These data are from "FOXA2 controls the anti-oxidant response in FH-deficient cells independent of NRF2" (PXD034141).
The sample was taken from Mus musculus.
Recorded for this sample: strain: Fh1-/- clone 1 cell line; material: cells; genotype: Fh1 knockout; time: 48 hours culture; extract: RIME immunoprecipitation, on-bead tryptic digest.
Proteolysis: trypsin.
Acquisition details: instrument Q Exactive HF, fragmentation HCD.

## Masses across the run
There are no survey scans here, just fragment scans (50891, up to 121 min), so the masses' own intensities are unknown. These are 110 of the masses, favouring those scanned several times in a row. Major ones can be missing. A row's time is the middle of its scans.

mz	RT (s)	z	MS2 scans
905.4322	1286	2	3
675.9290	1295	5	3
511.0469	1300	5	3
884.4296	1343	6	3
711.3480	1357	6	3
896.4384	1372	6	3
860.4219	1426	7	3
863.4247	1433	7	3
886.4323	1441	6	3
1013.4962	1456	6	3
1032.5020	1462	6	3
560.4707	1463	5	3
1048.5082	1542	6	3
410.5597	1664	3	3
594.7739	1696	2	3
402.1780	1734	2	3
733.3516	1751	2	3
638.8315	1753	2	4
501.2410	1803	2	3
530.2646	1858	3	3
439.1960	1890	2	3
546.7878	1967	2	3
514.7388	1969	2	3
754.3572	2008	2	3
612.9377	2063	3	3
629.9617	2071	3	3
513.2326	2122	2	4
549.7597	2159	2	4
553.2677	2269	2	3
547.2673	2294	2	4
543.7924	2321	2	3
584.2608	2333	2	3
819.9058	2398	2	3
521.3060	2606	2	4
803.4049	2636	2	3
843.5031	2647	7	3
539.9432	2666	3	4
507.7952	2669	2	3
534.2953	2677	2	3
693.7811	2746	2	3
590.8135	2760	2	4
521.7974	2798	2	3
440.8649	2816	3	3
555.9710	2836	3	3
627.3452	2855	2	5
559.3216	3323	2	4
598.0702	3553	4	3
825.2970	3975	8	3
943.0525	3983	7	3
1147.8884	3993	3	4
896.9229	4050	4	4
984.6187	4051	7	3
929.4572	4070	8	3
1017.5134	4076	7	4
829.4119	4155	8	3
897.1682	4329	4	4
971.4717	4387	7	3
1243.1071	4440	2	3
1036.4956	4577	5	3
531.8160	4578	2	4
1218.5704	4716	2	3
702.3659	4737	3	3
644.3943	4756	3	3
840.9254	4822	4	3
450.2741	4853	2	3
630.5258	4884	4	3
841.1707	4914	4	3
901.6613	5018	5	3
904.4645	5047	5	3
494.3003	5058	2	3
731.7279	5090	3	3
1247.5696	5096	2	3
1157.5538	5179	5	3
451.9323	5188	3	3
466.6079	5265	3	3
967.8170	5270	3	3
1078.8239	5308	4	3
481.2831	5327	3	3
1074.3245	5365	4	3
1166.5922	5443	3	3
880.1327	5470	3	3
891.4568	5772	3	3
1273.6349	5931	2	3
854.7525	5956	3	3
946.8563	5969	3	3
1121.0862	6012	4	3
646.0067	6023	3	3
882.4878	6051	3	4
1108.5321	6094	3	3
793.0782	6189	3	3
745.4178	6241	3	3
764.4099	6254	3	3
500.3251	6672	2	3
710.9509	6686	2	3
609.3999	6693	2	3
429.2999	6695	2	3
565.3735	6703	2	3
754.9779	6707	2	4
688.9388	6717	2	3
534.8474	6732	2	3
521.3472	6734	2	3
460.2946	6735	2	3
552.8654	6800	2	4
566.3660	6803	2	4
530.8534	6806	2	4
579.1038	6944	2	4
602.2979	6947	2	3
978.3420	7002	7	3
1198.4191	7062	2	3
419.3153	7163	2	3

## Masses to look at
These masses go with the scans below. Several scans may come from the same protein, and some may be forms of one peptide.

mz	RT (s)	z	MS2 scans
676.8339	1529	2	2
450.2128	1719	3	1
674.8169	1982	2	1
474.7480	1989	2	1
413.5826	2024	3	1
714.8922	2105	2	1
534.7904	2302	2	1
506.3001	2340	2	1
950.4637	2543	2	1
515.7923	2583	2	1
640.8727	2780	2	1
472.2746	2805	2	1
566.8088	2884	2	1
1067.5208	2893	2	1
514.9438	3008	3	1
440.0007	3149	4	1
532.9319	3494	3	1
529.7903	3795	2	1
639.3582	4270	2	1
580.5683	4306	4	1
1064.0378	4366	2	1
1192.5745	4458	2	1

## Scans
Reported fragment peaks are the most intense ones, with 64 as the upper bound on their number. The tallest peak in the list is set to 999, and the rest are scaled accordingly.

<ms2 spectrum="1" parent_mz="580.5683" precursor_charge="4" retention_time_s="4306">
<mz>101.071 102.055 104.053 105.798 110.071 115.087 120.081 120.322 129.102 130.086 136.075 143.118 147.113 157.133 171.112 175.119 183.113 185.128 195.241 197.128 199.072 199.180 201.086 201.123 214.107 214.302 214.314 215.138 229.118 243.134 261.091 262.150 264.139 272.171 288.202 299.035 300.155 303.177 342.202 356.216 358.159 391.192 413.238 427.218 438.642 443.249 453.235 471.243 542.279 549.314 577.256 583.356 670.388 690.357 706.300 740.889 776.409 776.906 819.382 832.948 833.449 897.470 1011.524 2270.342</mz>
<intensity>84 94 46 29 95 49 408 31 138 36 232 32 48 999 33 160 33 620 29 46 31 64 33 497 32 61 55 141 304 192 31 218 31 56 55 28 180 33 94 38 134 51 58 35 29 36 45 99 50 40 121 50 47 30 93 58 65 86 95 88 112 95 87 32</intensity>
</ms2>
Annotation: 157.133 is a2; 185.128 is b2; 201.123 is internal LD-CO; 229.118 is internal LD; 136.075 is imm Y; 262.150 is y2; 243.134 is internal IE; 300.155 is internal ALD; 175.119 is y1; 215.138 is internal IE-CO; 358.159 is internal DIE; 577.256 is y5; 833.449 is y14²⁺ M+1; 471.243 is internal LDIE; 819.382 is y7; 897.470 is y15²⁺; 102.055 is imm E; 342.202 is internal LDI; 706.300 is y6; 832.948 is y14²⁺; 1011.524 is y17²⁺; 776.906 is y13²⁺ M+1; 776.409 is y13²⁺; 413.238 is b4; 740.889 is y12²⁺; 391.192 is y3; 549.314 is internal TYRK; 356.216 is internal IEI
Candidate peptides:
* LALDIEIATYRKLLEGEESR (prob. 99%)
Protein: Keratin, type II cytoskeletal 7 (Krt7, Q9DCV7) (or a close relative)

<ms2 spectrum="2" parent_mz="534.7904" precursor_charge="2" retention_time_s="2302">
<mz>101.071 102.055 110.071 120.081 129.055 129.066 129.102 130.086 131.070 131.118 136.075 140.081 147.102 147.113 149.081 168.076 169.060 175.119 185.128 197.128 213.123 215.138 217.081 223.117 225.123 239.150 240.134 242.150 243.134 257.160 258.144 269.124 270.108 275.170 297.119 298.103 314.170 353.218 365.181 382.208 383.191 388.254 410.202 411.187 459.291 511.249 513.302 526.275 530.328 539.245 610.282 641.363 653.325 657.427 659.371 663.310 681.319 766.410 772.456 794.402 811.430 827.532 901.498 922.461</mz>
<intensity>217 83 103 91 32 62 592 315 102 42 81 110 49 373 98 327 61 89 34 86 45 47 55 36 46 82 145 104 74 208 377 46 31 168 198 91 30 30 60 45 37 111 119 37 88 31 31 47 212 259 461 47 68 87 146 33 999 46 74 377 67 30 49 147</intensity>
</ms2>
Annotation: 681.319 is b7; 129.102 is y1-H2O; 610.282 is b6; 258.144 is y2-NH3; 794.402 is b8; 147.113 is y1; 168.076 is b2-H2O; 130.086 is y1-NH3; 539.245 is b5; 101.071 is a1; 530.328 is y5; 257.160 is y2-H2O; 297.119 is b3; 275.170 is y2; 922.461 is b9; 659.371 is y6; 410.202 is b4; 388.254 is y3; 242.150 is internal LQ; 459.291 is y4; 197.128 is internal E[Dehydrated]L-CO; 102.055 is imm E; 243.134 is internal LE; 772.456 is y7; 653.325 is a7; 169.060 is b2-NH3; 215.138 is internal LE-CO; 641.363 is y6-H2O; 526.275 is precursor-NH3²⁺; 269.124 is a3; 766.410 is a8; 225.123 is internal E[Dehydrated]L; 382.208 is a4; 411.187 is internal GE[Dehydrated]LE; 185.128 is internal AL; 663.310 is b7-H2O; 513.302 is y5-NH3; 511.249 is a5; 314.170 is internal LEA
Candidate peptides:
* QGE[Dehydrated]LEAALQK (prob. 80%)
* another sequence or form (prob. 20%)
Protein: Keratin, type II cytoskeletal 7 (Krt7, Q9DCV7) (or a close relative), if the peptide is right

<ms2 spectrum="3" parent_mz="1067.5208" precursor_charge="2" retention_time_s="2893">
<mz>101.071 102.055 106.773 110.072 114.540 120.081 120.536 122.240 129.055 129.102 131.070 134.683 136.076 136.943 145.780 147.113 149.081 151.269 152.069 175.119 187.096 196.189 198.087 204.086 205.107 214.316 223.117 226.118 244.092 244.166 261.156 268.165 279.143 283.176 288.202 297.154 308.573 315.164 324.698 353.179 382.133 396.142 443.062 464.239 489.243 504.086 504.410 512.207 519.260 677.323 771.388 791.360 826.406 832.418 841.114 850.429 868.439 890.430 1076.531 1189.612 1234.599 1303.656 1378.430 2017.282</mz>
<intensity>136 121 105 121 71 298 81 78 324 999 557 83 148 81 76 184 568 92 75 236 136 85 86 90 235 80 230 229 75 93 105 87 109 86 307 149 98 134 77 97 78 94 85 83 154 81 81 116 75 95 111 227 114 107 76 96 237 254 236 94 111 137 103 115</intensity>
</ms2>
Annotation: 129.102 is y1-H2O; 890.430 is y10; 1076.531 is y12; 791.360 is y9; 147.113 is y1; 489.243 is y6; 1303.656 is y14; 261.156 is y3; 677.323 is y8; 1189.612 is y13
Candidate peptides:
* LSGDGM[Oxidation]GPVNISVVNSTGGNGGK via the M+1 peak (prob. 90%)
Protein: Keratin, type II cytoskeletal 7 (Krt7, Q9DCV7) (or a close relative)

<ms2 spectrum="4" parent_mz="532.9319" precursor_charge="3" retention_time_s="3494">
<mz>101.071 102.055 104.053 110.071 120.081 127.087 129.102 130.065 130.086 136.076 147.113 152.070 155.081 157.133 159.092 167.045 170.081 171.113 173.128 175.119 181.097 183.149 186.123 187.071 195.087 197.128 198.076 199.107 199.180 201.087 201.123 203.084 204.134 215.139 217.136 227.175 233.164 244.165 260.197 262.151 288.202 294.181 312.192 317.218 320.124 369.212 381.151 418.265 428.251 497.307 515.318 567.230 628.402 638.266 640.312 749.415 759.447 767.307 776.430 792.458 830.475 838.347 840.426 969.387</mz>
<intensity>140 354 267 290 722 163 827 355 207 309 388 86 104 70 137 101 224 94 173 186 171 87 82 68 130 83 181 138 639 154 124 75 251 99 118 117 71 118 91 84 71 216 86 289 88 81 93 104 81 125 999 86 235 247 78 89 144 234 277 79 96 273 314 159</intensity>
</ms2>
Annotation: 515.318 is y5; 129.102 is y1-H2O; 147.113 is y1; 102.055 is imm E; 110.071 is imm H; 317.218 is y3; 838.347 is b8; 104.053 is imm M; 204.134 is y2; 638.266 is b6; 628.402 is y6; 767.307 is b7; 294.181 is internal LPT-H2O; 130.086 is y1-NH3; 969.387 is b9; 759.447 is y7; 159.092 is imm W; 195.087 is b2; 497.307 is y5-H2O; 201.123 is y4-NH3²⁺; 418.265 is y4; 830.475 is y8; 381.151 is b4; 567.230 is b5; 312.192 is internal LPT; 186.123 is y2-H2O; 369.212 is internal PTLG
Candidate peptides:
* GHGEWAEAMLPTLGK (prob. 99%)
Protein: E3 ubiquitin-protein ligase MIB1 (Mib1, Q80SY4)

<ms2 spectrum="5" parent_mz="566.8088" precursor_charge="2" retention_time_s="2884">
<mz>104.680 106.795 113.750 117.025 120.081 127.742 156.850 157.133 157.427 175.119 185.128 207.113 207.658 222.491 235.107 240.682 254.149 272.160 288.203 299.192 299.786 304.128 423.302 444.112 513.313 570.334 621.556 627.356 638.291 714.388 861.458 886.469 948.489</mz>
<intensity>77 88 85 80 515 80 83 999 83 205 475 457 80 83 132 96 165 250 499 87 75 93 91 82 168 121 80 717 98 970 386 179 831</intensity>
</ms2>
Annotation: 157.133 is a2; 714.388 is y8; 948.489 is y10; 627.356 is y7; 120.081 is imm F; 288.203 is y2; 185.128 is b2; 207.113 is internal SF-CO; 861.458 is y9; 272.160 is b3; 175.119 is y1; 513.313 is y5; 254.149 is b3-H2O; 235.107 is internal SF; 570.334 is y6
Candidate peptides:
* ALSFSGGPGALR (prob. 99%)
Protein: Keratin, type II cytoskeletal 7 (Krt7, Q9DCV7) (or a close relative)

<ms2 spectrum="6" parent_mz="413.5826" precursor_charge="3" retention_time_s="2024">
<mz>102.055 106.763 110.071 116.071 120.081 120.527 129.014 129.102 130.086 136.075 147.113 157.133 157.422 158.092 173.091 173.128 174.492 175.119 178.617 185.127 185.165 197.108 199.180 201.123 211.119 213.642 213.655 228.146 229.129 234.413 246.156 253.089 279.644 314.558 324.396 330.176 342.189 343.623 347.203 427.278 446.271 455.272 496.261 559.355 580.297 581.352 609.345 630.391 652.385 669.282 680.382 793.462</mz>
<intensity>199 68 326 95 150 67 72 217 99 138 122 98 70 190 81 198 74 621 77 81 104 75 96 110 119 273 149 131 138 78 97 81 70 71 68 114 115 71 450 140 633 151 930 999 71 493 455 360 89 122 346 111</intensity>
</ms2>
Annotation: 559.355 is y5; 496.261 is b5; 446.271 is y4; 175.119 is y1; 581.352 is a6; 609.345 is b6; 347.203 is y3; 630.391 is y6; 680.382 is b7; 173.128 is internal VT-CO; 158.092 is y1-NH3; 229.129 is y2-NH3; 228.146 is b2; 211.119 is b2-NH3; 330.176 is y3-NH3; 793.462 is b8; 201.123 is internal VT; 157.133 is internal IA-CO; 246.156 is y2; 652.385 is a7; 185.127 is internal IA; 173.091 is internal TA
Candidate peptides:
* ARPGNIALVTAR (prob. 99%)
Protein: Coiled-coil domain-containing protein 137 (Ccdc137, Q8R0K4)

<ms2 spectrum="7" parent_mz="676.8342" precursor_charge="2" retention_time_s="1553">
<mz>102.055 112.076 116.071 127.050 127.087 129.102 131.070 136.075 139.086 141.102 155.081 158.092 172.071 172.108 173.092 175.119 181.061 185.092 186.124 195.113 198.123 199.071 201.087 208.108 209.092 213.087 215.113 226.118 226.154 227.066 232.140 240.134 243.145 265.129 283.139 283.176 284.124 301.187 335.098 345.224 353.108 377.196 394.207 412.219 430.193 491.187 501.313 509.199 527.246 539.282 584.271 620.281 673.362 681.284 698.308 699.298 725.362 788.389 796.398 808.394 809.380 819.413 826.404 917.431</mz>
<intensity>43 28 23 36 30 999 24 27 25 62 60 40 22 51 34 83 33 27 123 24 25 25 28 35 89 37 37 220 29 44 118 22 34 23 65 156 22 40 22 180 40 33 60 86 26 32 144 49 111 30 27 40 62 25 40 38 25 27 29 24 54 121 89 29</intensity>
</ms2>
Annotation: nothing assigned
Candidate peptides: unidentified

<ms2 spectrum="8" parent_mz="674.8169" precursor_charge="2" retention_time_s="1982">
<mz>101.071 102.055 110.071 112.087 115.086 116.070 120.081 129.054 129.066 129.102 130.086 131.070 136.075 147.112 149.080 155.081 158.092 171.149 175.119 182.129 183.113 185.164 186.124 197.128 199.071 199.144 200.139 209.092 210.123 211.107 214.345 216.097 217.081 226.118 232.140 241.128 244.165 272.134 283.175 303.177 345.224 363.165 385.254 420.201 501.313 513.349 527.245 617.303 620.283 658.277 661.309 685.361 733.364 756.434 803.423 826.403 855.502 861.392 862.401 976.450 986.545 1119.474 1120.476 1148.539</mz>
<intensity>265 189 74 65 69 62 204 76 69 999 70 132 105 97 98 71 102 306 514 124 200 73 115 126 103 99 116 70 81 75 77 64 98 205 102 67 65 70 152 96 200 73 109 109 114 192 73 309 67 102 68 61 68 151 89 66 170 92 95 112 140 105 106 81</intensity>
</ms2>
Annotation: 175.119 is y1; 617.303 is y10²⁺; 102.055 is imm E; 976.450 is y8; 420.201 is y3; 199.071 is b2-H2O; 158.092 is y1-NH3; 217.081 is b2; 862.401 is y7; 272.134 is y2-NH3; 733.364 is y6; 620.283 is y5; 112.087 is imm R-NH3
Candidate peptides:
* N[Deamidated]TRNEIAEMNR (prob. 98%)
Protein: Keratin, type II cytoskeletal 7 (Krt7, Q9DCV7) (or a close relative)

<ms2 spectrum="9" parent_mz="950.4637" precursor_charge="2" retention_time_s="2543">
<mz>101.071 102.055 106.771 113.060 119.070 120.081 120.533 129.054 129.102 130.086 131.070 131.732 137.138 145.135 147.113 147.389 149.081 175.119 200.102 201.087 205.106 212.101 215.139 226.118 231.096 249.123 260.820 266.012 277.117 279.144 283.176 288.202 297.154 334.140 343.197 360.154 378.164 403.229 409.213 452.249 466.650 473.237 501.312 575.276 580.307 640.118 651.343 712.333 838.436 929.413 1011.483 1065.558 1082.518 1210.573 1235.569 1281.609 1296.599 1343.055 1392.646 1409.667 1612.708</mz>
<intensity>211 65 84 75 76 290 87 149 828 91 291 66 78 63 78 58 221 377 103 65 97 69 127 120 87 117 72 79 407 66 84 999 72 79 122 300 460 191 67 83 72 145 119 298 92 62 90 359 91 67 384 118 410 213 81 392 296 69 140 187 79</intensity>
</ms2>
Annotation: 288.202 is y2; 378.164 is b3; 1082.518 is y9; 277.117 is b2; 1281.609 is y11; 1011.483 is y8; 175.119 is y1; 712.333 is y6; 360.154 is b3-H2O; 575.276 is y5; 120.081 is imm F; 1210.573 is y10; 101.071 is imm Q; 403.229 is y3; 1409.667 is y12; 473.237 is b4-H2O; 1392.646 is y12-NH3; 215.139 is internal TL; 343.197 is internal TLQ; 249.123 is a2; 200.102 is internal QA; 231.096 is internal ET; 1612.708 is b14; 102.055 is imm E
Candidate peptides:
* FETLQAQAGK[Glutaryl]HGDDLR (prob. 90%)
Protein: Keratin, type II cytoskeletal 7 (Krt7, Q9DCV7) (or a close relative)

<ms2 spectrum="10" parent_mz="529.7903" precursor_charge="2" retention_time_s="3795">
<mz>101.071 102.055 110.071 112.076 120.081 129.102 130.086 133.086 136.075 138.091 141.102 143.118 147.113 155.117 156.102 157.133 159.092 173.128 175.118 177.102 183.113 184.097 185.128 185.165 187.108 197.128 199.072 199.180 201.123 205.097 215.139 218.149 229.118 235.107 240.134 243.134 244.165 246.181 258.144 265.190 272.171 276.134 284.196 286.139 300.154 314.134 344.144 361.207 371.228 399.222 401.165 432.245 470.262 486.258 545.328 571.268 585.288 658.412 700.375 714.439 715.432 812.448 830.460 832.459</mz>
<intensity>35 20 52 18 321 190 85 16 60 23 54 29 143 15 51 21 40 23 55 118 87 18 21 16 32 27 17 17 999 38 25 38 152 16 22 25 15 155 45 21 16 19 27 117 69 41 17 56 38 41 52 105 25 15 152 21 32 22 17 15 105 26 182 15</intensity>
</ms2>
Annotation: 201.123 is a2; 129.102 is y1-H2O; 830.460 is y8; 246.181 is y2; 545.328 is y5; 229.118 is b2; 147.113 is y1; 286.139 is internal LDG; 432.245 is y4; 715.432 is y7; 130.086 is y1-NH3; 300.154 is internal IAD; 361.207 is y3; 401.165 is b4; 399.222 is internal LDGI; 284.196 is internal GII; 812.448 is y8-H2O; 658.412 is y6; 157.133 is internal IA-CO; 185.128 is internal IA; 344.144 is b3
Candidate peptides:
* DLDGIIADVK (prob. 99%)
Protein: Keratin, type II cytoskeletal 7 (Krt7, Q9DCV7) (or a close relative)

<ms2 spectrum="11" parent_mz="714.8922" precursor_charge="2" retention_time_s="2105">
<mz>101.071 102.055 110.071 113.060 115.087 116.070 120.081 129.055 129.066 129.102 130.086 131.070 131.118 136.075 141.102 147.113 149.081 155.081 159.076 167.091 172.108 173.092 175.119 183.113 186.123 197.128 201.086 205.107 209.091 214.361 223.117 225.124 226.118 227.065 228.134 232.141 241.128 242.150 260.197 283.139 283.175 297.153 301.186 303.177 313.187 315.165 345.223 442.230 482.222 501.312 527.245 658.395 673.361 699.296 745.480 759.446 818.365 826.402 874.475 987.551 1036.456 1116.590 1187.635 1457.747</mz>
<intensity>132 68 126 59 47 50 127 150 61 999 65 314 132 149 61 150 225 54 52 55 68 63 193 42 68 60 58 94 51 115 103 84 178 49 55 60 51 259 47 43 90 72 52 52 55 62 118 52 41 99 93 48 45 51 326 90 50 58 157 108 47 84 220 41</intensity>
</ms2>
Annotation: 242.150 is b2; 1187.635 is y10; 175.119 is y1; 874.475 is y7; 101.071 is imm Q; 987.551 is y8; 759.446 is y6; 225.124 is b2-NH3; 1116.590 is y9; 102.055 is imm E; 313.187 is b3; 442.230 is b4; 303.177 is y2; 658.395 is y5
Candidate peptides:
* LQAEIDTLKNQR (prob. 99%)
Protein: Keratin, type II cytoskeletal 7 (Krt7, Q9DCV7) (or a close relative)

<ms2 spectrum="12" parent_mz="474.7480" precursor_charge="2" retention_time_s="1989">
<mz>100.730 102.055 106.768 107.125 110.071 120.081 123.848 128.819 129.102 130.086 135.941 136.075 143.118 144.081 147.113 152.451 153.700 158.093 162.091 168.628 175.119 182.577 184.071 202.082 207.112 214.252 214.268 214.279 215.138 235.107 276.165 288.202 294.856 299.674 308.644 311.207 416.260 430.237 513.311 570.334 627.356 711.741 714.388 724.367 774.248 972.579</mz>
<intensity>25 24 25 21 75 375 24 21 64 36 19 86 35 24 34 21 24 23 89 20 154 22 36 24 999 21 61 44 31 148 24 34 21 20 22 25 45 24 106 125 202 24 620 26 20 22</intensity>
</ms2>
Compared with scan 5, this peptide measures about 184.12 Da lighter. The peaks in common include scan 5's y1, y2, y5, y6, y7 and y8.
Annotation: 207.112 is a2; 714.388 is y8; 120.081 is imm F; 627.356 is y7; 175.119 is y1; 235.107 is b2; 570.334 is y6; 513.311 is y5; 416.260 is y4; 184.071 is internal SGG-H2O; 288.202 is y2; 202.082 is internal SGG; 158.093 is y1-NH3
Candidate peptides:
* SFSGGPGALR (prob. 99%)
Protein: Keratin, type II cytoskeletal 7 (Krt7, Q9DCV7) (or a close relative)

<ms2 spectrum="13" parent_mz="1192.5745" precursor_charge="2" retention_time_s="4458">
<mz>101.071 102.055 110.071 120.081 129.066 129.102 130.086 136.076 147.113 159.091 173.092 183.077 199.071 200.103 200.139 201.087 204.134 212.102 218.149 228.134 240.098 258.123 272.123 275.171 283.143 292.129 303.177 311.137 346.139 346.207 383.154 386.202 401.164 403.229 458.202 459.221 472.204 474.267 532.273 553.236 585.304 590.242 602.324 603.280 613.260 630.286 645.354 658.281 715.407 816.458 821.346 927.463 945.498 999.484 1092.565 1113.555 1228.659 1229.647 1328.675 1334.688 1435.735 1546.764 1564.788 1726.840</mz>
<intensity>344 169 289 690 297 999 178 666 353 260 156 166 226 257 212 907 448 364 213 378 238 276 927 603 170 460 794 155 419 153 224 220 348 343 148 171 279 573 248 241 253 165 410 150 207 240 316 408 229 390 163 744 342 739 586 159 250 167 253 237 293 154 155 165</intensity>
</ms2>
Annotation: 129.102 is y1-H2O; 272.123 is b3; 201.087 is b2; 120.081 is imm F; 136.076 is imm Y; 275.171 is y3; 1092.565 is y10; 474.267 is y5; 292.129 is internal YQ; 204.134 is y2; 602.324 is y6; 658.281 is b6; 816.458 is y8; 147.113 is y1; 401.164 is b4; 101.071 is imm Q; 403.229 is y4; 945.498 is y9; 129.066 is internal AG; 1435.735 is y12; 472.204 is b5; 258.123 is internal AW; 159.091 is imm W; 200.103 is internal QA; 630.286 is a6; 1334.688 is y11; 715.407 is y7; 383.154 is b4-H2O; 386.202 is y4-NH3; 130.086 is y1-NH3; 102.055 is imm E; 183.077 is b2-H2O; 821.346 is b7; 173.092 is a2; 1546.764 is y13-NH3; 458.202 is internal AEAW
Candidate peptides:
* AEAEAWYQTK[Glutaryl]FETLQAQAGK (prob. 90%)
Protein: Keratin, type II cytoskeletal 7 (Krt7, Q9DCV7) (or a close relative)

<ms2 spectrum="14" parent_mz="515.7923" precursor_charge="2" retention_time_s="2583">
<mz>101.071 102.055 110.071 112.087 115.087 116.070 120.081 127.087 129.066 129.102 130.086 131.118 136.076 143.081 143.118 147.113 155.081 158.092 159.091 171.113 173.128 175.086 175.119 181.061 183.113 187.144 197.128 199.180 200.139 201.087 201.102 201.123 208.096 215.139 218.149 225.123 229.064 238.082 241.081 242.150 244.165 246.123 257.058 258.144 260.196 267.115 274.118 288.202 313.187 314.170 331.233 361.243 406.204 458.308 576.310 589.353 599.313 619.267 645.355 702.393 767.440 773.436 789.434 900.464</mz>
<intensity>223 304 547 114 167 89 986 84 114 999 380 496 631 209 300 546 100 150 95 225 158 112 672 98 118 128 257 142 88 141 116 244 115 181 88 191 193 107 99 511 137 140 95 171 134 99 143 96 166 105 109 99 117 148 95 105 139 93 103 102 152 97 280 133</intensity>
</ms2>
Relative to scan 11, the neutral mass is about 398.20 Da lighter. Shared peaks include that scan's b2 and b3. Shifted by that mass: that scan's y5 to 260.196 (y2 here), y6 to 361.243 (y3 here), y8 to 589.353 (y5 here), y10 to 789.434 (y7 here).
Annotation: 129.102 is y1-H2O; 147.113 is y1; 242.150 is b2; 130.086 is y1-NH3; 102.055 is imm E; 789.434 is y7; 101.071 is imm Q; 225.123 is b2-NH3; 313.187 is b3; 260.196 is y2; 900.464 is y8-NH3; 589.353 is y5; 361.243 is y3
Candidate peptides:
* LQAEIDTLK (prob. 99%)
Protein: Keratin, type II cytoskeletal 7 (Krt7, Q9DCV7) (or a close relative)

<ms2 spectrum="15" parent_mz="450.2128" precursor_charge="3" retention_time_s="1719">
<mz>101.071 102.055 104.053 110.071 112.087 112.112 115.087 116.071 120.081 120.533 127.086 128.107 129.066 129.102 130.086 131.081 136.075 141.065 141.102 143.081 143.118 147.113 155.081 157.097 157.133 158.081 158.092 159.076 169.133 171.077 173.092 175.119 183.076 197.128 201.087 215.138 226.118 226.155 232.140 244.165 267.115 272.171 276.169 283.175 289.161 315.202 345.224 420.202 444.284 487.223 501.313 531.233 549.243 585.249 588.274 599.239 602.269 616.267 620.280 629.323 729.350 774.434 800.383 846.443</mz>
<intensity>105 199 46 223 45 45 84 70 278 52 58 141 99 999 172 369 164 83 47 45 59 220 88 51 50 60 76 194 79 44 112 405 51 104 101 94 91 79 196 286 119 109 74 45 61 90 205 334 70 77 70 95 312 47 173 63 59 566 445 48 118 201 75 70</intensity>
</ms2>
Same neutral mass as scan 8, in a different charge state, but 4 min earlier. A modification may sit on another residue here, which would move the fragments between the two sites. The peaks in common include that scan's y1, y3 and y5.
Annotation: 616.267 is b5; 620.280 is y5; 175.119 is y1; 420.202 is y3; 549.243 is y4; 102.055 is imm E; 588.274 is a5; 729.350 is b6; 531.233 is y4-H2O; 487.223 is b4; 158.092 is y1-NH3; 800.383 is b7; 599.239 is b5-NH3; 289.161 is y2; 602.269 is y5-H2O; 104.053 is imm M; 112.087 is imm R-NH3
Candidate peptides:
* NTRN[Deamidated]EIAEMNR (prob. 50%)
* N[Deamidated]TRNEIAEMNR (prob. 45%)
These differ only in where the modification sits.
Protein: Keratin, type II cytoskeletal 7 (Krt7, Q9DCV7) (or a close relative)

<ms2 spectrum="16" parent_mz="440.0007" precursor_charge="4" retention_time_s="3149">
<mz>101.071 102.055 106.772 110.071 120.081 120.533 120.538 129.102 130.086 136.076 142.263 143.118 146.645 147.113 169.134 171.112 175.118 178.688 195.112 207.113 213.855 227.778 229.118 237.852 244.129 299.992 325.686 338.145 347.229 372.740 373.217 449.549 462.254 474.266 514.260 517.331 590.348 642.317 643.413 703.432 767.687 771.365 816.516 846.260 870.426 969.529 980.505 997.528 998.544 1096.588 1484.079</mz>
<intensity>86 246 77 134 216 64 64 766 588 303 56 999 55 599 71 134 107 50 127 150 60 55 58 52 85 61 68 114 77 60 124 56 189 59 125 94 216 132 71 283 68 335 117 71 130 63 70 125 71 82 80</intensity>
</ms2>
Annotation: 143.118 is a2; 129.102 is y1-H2O; 147.113 is y1; 130.086 is y1-NH3; 703.432 is y6; 102.055 is imm E; 590.348 is y5; 462.254 is y4; 171.112 is b2; 514.260 is internal DRLE; 816.516 is y7; 101.071 is imm Q; 347.229 is y3
Candidate peptides:
* AVDRLEQELLKDTVK (prob. 99%)
Protein: Coiled-coil domain-containing protein 137 (Ccdc137, Q8R0K4)

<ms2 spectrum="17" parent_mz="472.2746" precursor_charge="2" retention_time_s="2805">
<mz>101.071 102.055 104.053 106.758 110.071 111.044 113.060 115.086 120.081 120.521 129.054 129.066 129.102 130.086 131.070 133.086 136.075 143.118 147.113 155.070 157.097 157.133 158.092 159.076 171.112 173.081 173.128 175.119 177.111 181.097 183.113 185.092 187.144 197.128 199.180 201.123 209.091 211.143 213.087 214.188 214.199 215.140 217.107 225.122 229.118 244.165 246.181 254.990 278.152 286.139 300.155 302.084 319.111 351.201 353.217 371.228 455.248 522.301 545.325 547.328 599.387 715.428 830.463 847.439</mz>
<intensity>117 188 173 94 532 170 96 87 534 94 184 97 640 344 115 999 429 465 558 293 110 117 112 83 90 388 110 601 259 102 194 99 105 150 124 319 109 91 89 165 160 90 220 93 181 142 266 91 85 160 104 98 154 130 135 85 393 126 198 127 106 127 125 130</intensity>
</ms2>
Compared with scan 10, this peptide measures about 115.03 Da lighter. The peaks in common include that scan's y1, y2, y5, y7 and y8. Moved by the same mass: that scan's b3 to 229.118 (b2 here), b4 to 286.139 (b3 here).
Annotation: 129.102 is y1-H2O; 147.113 is y1; 130.086 is y1-NH3; 201.123 is a2; 246.181 is y2; 545.325 is y5; 229.118 is b2; 286.139 is b3; 715.428 is y7; 830.463 is y8
Candidate peptides:
* LDGIIADVK (prob. 99%)
Protein: Keratin, type II cytoskeletal 7 (Krt7, Q9DCV7) (or a close relative)

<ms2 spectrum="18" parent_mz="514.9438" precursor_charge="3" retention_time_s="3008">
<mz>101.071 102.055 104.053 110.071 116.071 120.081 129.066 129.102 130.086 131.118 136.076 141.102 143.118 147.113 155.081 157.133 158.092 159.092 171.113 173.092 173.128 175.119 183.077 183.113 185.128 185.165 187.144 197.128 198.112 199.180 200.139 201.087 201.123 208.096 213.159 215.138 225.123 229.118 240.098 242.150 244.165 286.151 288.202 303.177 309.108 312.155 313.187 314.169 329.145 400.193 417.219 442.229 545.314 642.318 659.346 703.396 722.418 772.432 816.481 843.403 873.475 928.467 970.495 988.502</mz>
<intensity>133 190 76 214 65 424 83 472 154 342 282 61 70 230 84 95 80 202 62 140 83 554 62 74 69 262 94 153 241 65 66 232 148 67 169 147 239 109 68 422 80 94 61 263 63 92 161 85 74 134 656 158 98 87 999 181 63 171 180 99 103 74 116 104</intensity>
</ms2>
Against scan 11, this peptide measures about 114.04 Da heavier. Shared peaks include scan 11's b2, b3, b4, y1 and y2.
Annotation: 417.219 is y3; 175.119 is y1; 242.150 is b2; 303.177 is y2; 225.123 is b2-NH3; 102.055 is imm E; 313.187 is b3; 442.229 is b4; 400.193 is y3-NH3; 101.071 is imm Q; 286.151 is y2-NH3; 314.169 is internal AEI; 158.092 is y1-NH3; 329.145 is internal QAE
Candidate peptides:
* LQAEIDTLK[GG]NQR (prob. 90%)
Protein: Keratin, type II cytoskeletal 7 (Krt7, Q9DCV7) (or a close relative)

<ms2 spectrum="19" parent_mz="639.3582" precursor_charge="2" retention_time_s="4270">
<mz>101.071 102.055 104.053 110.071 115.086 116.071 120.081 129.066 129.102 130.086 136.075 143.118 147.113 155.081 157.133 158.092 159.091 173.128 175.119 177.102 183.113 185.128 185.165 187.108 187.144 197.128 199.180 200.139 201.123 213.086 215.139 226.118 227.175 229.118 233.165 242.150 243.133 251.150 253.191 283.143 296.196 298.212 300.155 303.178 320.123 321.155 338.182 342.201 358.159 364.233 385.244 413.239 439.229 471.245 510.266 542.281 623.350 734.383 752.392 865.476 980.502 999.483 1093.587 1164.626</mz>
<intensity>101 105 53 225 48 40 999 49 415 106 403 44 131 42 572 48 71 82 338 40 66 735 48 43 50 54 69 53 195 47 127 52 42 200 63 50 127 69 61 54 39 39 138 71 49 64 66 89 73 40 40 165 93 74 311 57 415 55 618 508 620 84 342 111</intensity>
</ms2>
Annotation: 185.128 is b2; 980.502 is y8; 752.392 is y6; 157.133 is a2; 865.476 is y7; 623.350 is y5; 136.075 is imm Y; 1093.587 is y9; 175.119 is y1; 510.266 is y4; 229.118 is internal LD; 201.123 is internal LD-CO; 413.239 is b4; 300.155 is internal ALD; 215.139 is internal IE-CO; 243.133 is internal IE; 1164.626 is y10; 102.055 is imm E; 439.229 is y3; 342.201 is internal LDI; 471.245 is internal LDIE; 358.159 is internal DIE; 338.182 is y2; 321.155 is y2-NH3; 734.383 is y6-H2O; 158.092 is y1-NH3; 385.244 is a4; 298.212 is b3
Candidate peptides:
* LALDIEIATYR (prob. 50%)
* LALDLEIATYR (prob. 50%)
The I/L forms fit the peaks equally well.
Protein: Keratin, type II cytoskeletal 7 (Krt7, Q9DCV7) (or a close relative)

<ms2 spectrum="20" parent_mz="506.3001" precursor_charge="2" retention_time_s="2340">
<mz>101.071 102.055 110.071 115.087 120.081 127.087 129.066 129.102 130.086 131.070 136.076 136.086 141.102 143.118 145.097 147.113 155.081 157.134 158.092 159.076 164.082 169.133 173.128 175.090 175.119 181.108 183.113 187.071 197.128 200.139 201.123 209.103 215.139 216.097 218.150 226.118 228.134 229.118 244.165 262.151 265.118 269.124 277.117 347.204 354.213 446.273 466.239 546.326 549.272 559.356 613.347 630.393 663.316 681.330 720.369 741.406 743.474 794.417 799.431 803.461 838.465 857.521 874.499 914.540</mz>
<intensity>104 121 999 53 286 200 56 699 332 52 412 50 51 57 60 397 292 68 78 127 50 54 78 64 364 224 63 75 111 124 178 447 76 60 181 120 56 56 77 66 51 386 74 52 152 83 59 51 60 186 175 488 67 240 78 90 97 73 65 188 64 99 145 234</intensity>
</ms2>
Against scan 6, the neutral mass is about 227.14 Da lighter. The peaks in common include scan 6's y1, y3, y4, y5 and y6. Moved by the same mass: scan 6's b5 to 269.124 (b3 here).
Annotation: 630.393 is y6; 269.124 is b3; 175.119 is y1; 155.081 is b2; 914.540 is y9; 127.087 is a2; 559.356 is y5; 857.521 is y8; 743.474 is y7; 446.273 is y4; 158.092 is y1-NH3; 347.204 is y3
Candidate peptides:
* PGNIALVTAR (prob. 99%)
Protein: Coiled-coil domain-containing protein 137 (Ccdc137, Q8R0K4)

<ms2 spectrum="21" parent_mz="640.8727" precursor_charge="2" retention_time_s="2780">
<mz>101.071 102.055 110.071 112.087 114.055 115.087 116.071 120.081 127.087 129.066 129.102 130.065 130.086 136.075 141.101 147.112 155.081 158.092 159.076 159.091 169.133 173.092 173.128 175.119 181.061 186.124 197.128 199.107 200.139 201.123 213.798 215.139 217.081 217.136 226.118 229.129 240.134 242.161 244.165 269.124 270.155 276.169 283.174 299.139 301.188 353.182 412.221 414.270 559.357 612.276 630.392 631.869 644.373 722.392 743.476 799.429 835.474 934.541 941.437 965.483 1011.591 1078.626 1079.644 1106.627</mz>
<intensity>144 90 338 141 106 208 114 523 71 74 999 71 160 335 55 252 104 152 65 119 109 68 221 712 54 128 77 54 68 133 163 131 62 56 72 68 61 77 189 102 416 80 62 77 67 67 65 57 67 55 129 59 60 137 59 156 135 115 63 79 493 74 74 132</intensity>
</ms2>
Compared with scan 6, this peptide measures about 42.00 Da heavier. Shared peaks include that scan's y1, y5 and y6. Shifted by that mass: that scan's b2 to 270.155, b7 to 722.392, b8 to 835.474.
Annotation: 175.119 is y1; 1011.591 is y10; 270.155 is b2; 158.092 is y1-NH3; 112.087 is imm R-NH3; 722.392 is b7; 835.474 is b8; 1106.627 is b11; 630.392 is y6; 934.541 is b9; 114.055 is b1; 269.124 is internal PGN; 242.161 is a2; 229.129 is y2-NH3; 559.357 is y5; 743.476 is y7; 631.869 is precursor-H2O²⁺
Candidate peptides:
* [Acetyl]-ARPGNIALVTAR (prob. 99%)
Protein: Coiled-coil domain-containing protein 137 (Ccdc137, Q8R0K4)

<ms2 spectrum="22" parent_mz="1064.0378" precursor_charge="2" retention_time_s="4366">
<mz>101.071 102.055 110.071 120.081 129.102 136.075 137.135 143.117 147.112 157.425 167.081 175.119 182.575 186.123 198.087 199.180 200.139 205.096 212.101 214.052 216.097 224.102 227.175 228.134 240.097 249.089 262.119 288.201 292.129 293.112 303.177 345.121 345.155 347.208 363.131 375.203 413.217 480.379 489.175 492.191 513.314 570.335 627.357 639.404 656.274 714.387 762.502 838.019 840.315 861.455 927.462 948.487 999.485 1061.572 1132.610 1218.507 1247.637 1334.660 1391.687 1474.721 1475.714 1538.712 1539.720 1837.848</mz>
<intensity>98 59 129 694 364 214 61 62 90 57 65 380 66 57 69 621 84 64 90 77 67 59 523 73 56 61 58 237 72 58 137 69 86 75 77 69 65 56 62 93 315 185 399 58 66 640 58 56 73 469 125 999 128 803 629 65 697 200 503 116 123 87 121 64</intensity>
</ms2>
Compared with scan 5, the neutral mass is about 994.46 Da heavier. The peaks in common include scan 5's y1, y2, y5, y6, y7, y8, y9 and y10.
Annotation: 948.487 is y10; 1061.572 is y11; 1247.637 is y13; 120.081 is imm F; 714.387 is y8; 1132.610 is y12; 199.180 is a2; 227.175 is b2; 1391.687 is y15; 861.455 is y9; 627.357 is y7; 175.119 is y1; 513.314 is y5; 288.201 is y2; 1334.660 is y14; 570.335 is y6; 1475.714 is y16-CH4SO M+1; 1539.720 is b16-H2O; 1474.721 is y16-CH4SO; 212.101 is internal GGP; 1538.712 is y16; 363.131 is internal GGTM[Oxidation]; 292.129 is internal FSG; 375.203 is internal IFGG; 198.087 is internal GGT-H2O; 216.097 is internal GGT; 205.096 is internal FG; 249.089 is internal TM[Oxidation]; 262.119 is internal FGG
Candidate peptides:
* LIFGGTM[Oxidation]GSN[Deamidated]ALSFSGGPGALR (prob. 99%)
Protein: Keratin, type II cytoskeletal 7 (Krt7, Q9DCV7) (or a close relative)

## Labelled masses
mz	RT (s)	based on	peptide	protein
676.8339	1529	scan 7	unlabelled	-
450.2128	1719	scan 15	NTRN[Deamidated]EIAEMNR (site uncertain)	Krt7 (or a close relative)
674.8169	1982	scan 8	N[Deamidated]TRNEIAEMNR	Krt7 (or a close relative)
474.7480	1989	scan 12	SFSGGPGALR	Krt7 (or a close relative)
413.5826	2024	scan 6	ARPGNIALVTAR	Ccdc137
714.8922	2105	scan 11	LQAEIDTLKNQR	Krt7 (or a close relative)
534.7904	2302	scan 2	QGE[Dehydrated]LEAALQK (uncertain)	Krt7 (or a close relative), if the peptide is right
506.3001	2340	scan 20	PGNIALVTAR	Ccdc137
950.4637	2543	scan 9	FETLQAQAGK[Glutaryl]HGDDLR	Krt7 (or a close relative)
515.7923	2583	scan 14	LQAEIDTLK	Krt7 (or a close relative)
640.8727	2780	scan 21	[Acetyl]-ARPGNIALVTAR	Ccdc137
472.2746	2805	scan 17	LDGIIADVK	Krt7 (or a close relative)
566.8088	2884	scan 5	ALSFSGGPGALR	Krt7 (or a close relative)
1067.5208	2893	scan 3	LSGDGM[Oxidation]GPVNISVVNSTGGNGGK via the M+1 peak	Krt7 (or a close relative)
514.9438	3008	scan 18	LQAEIDTLK[GG]NQR	Krt7 (or a close relative)
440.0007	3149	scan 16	AVDRLEQELLKDTVK	Ccdc137
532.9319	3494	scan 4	GHGEWAEAMLPTLGK	Mib1
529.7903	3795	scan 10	DLDGIIADVK	Krt7 (or a close relative)
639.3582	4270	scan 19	LALDIEIATYR (I or L uncertain)	Krt7 (or a close relative)
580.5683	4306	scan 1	LALDIEIATYRKLLEGEESR	Krt7 (or a close relative)
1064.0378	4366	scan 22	LIFGGTM[Oxidation]GSN[Deamidated]ALSFSGGPGALR	Krt7 (or a close relative)
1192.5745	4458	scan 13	AEAEAWYQTK[Glutaryl]FETLQAQAGK	Krt7 (or a close relative)

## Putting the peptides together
- Scans 1, 3, 5, 8, 9, 10, 11, 12, 13, 14, 15, 17, 18, 19 and 22: 13 peptides of Keratin, type II cytoskeletal 7 (Krt7, Q9DCV7). These scans cover residues 250-259, 271-307, 312-323 and 377-441 of its 457 residues. 2 of the peptides could also come from a close relative. Scan 2 may belong here too.
- Scans 6, 16, 20 and 21: 3 peptides of Coiled-coil domain-containing protein 137 (Ccdc137, Q8R0K4). These scans cover residues 2-13 and 181-195 of its 290 residues.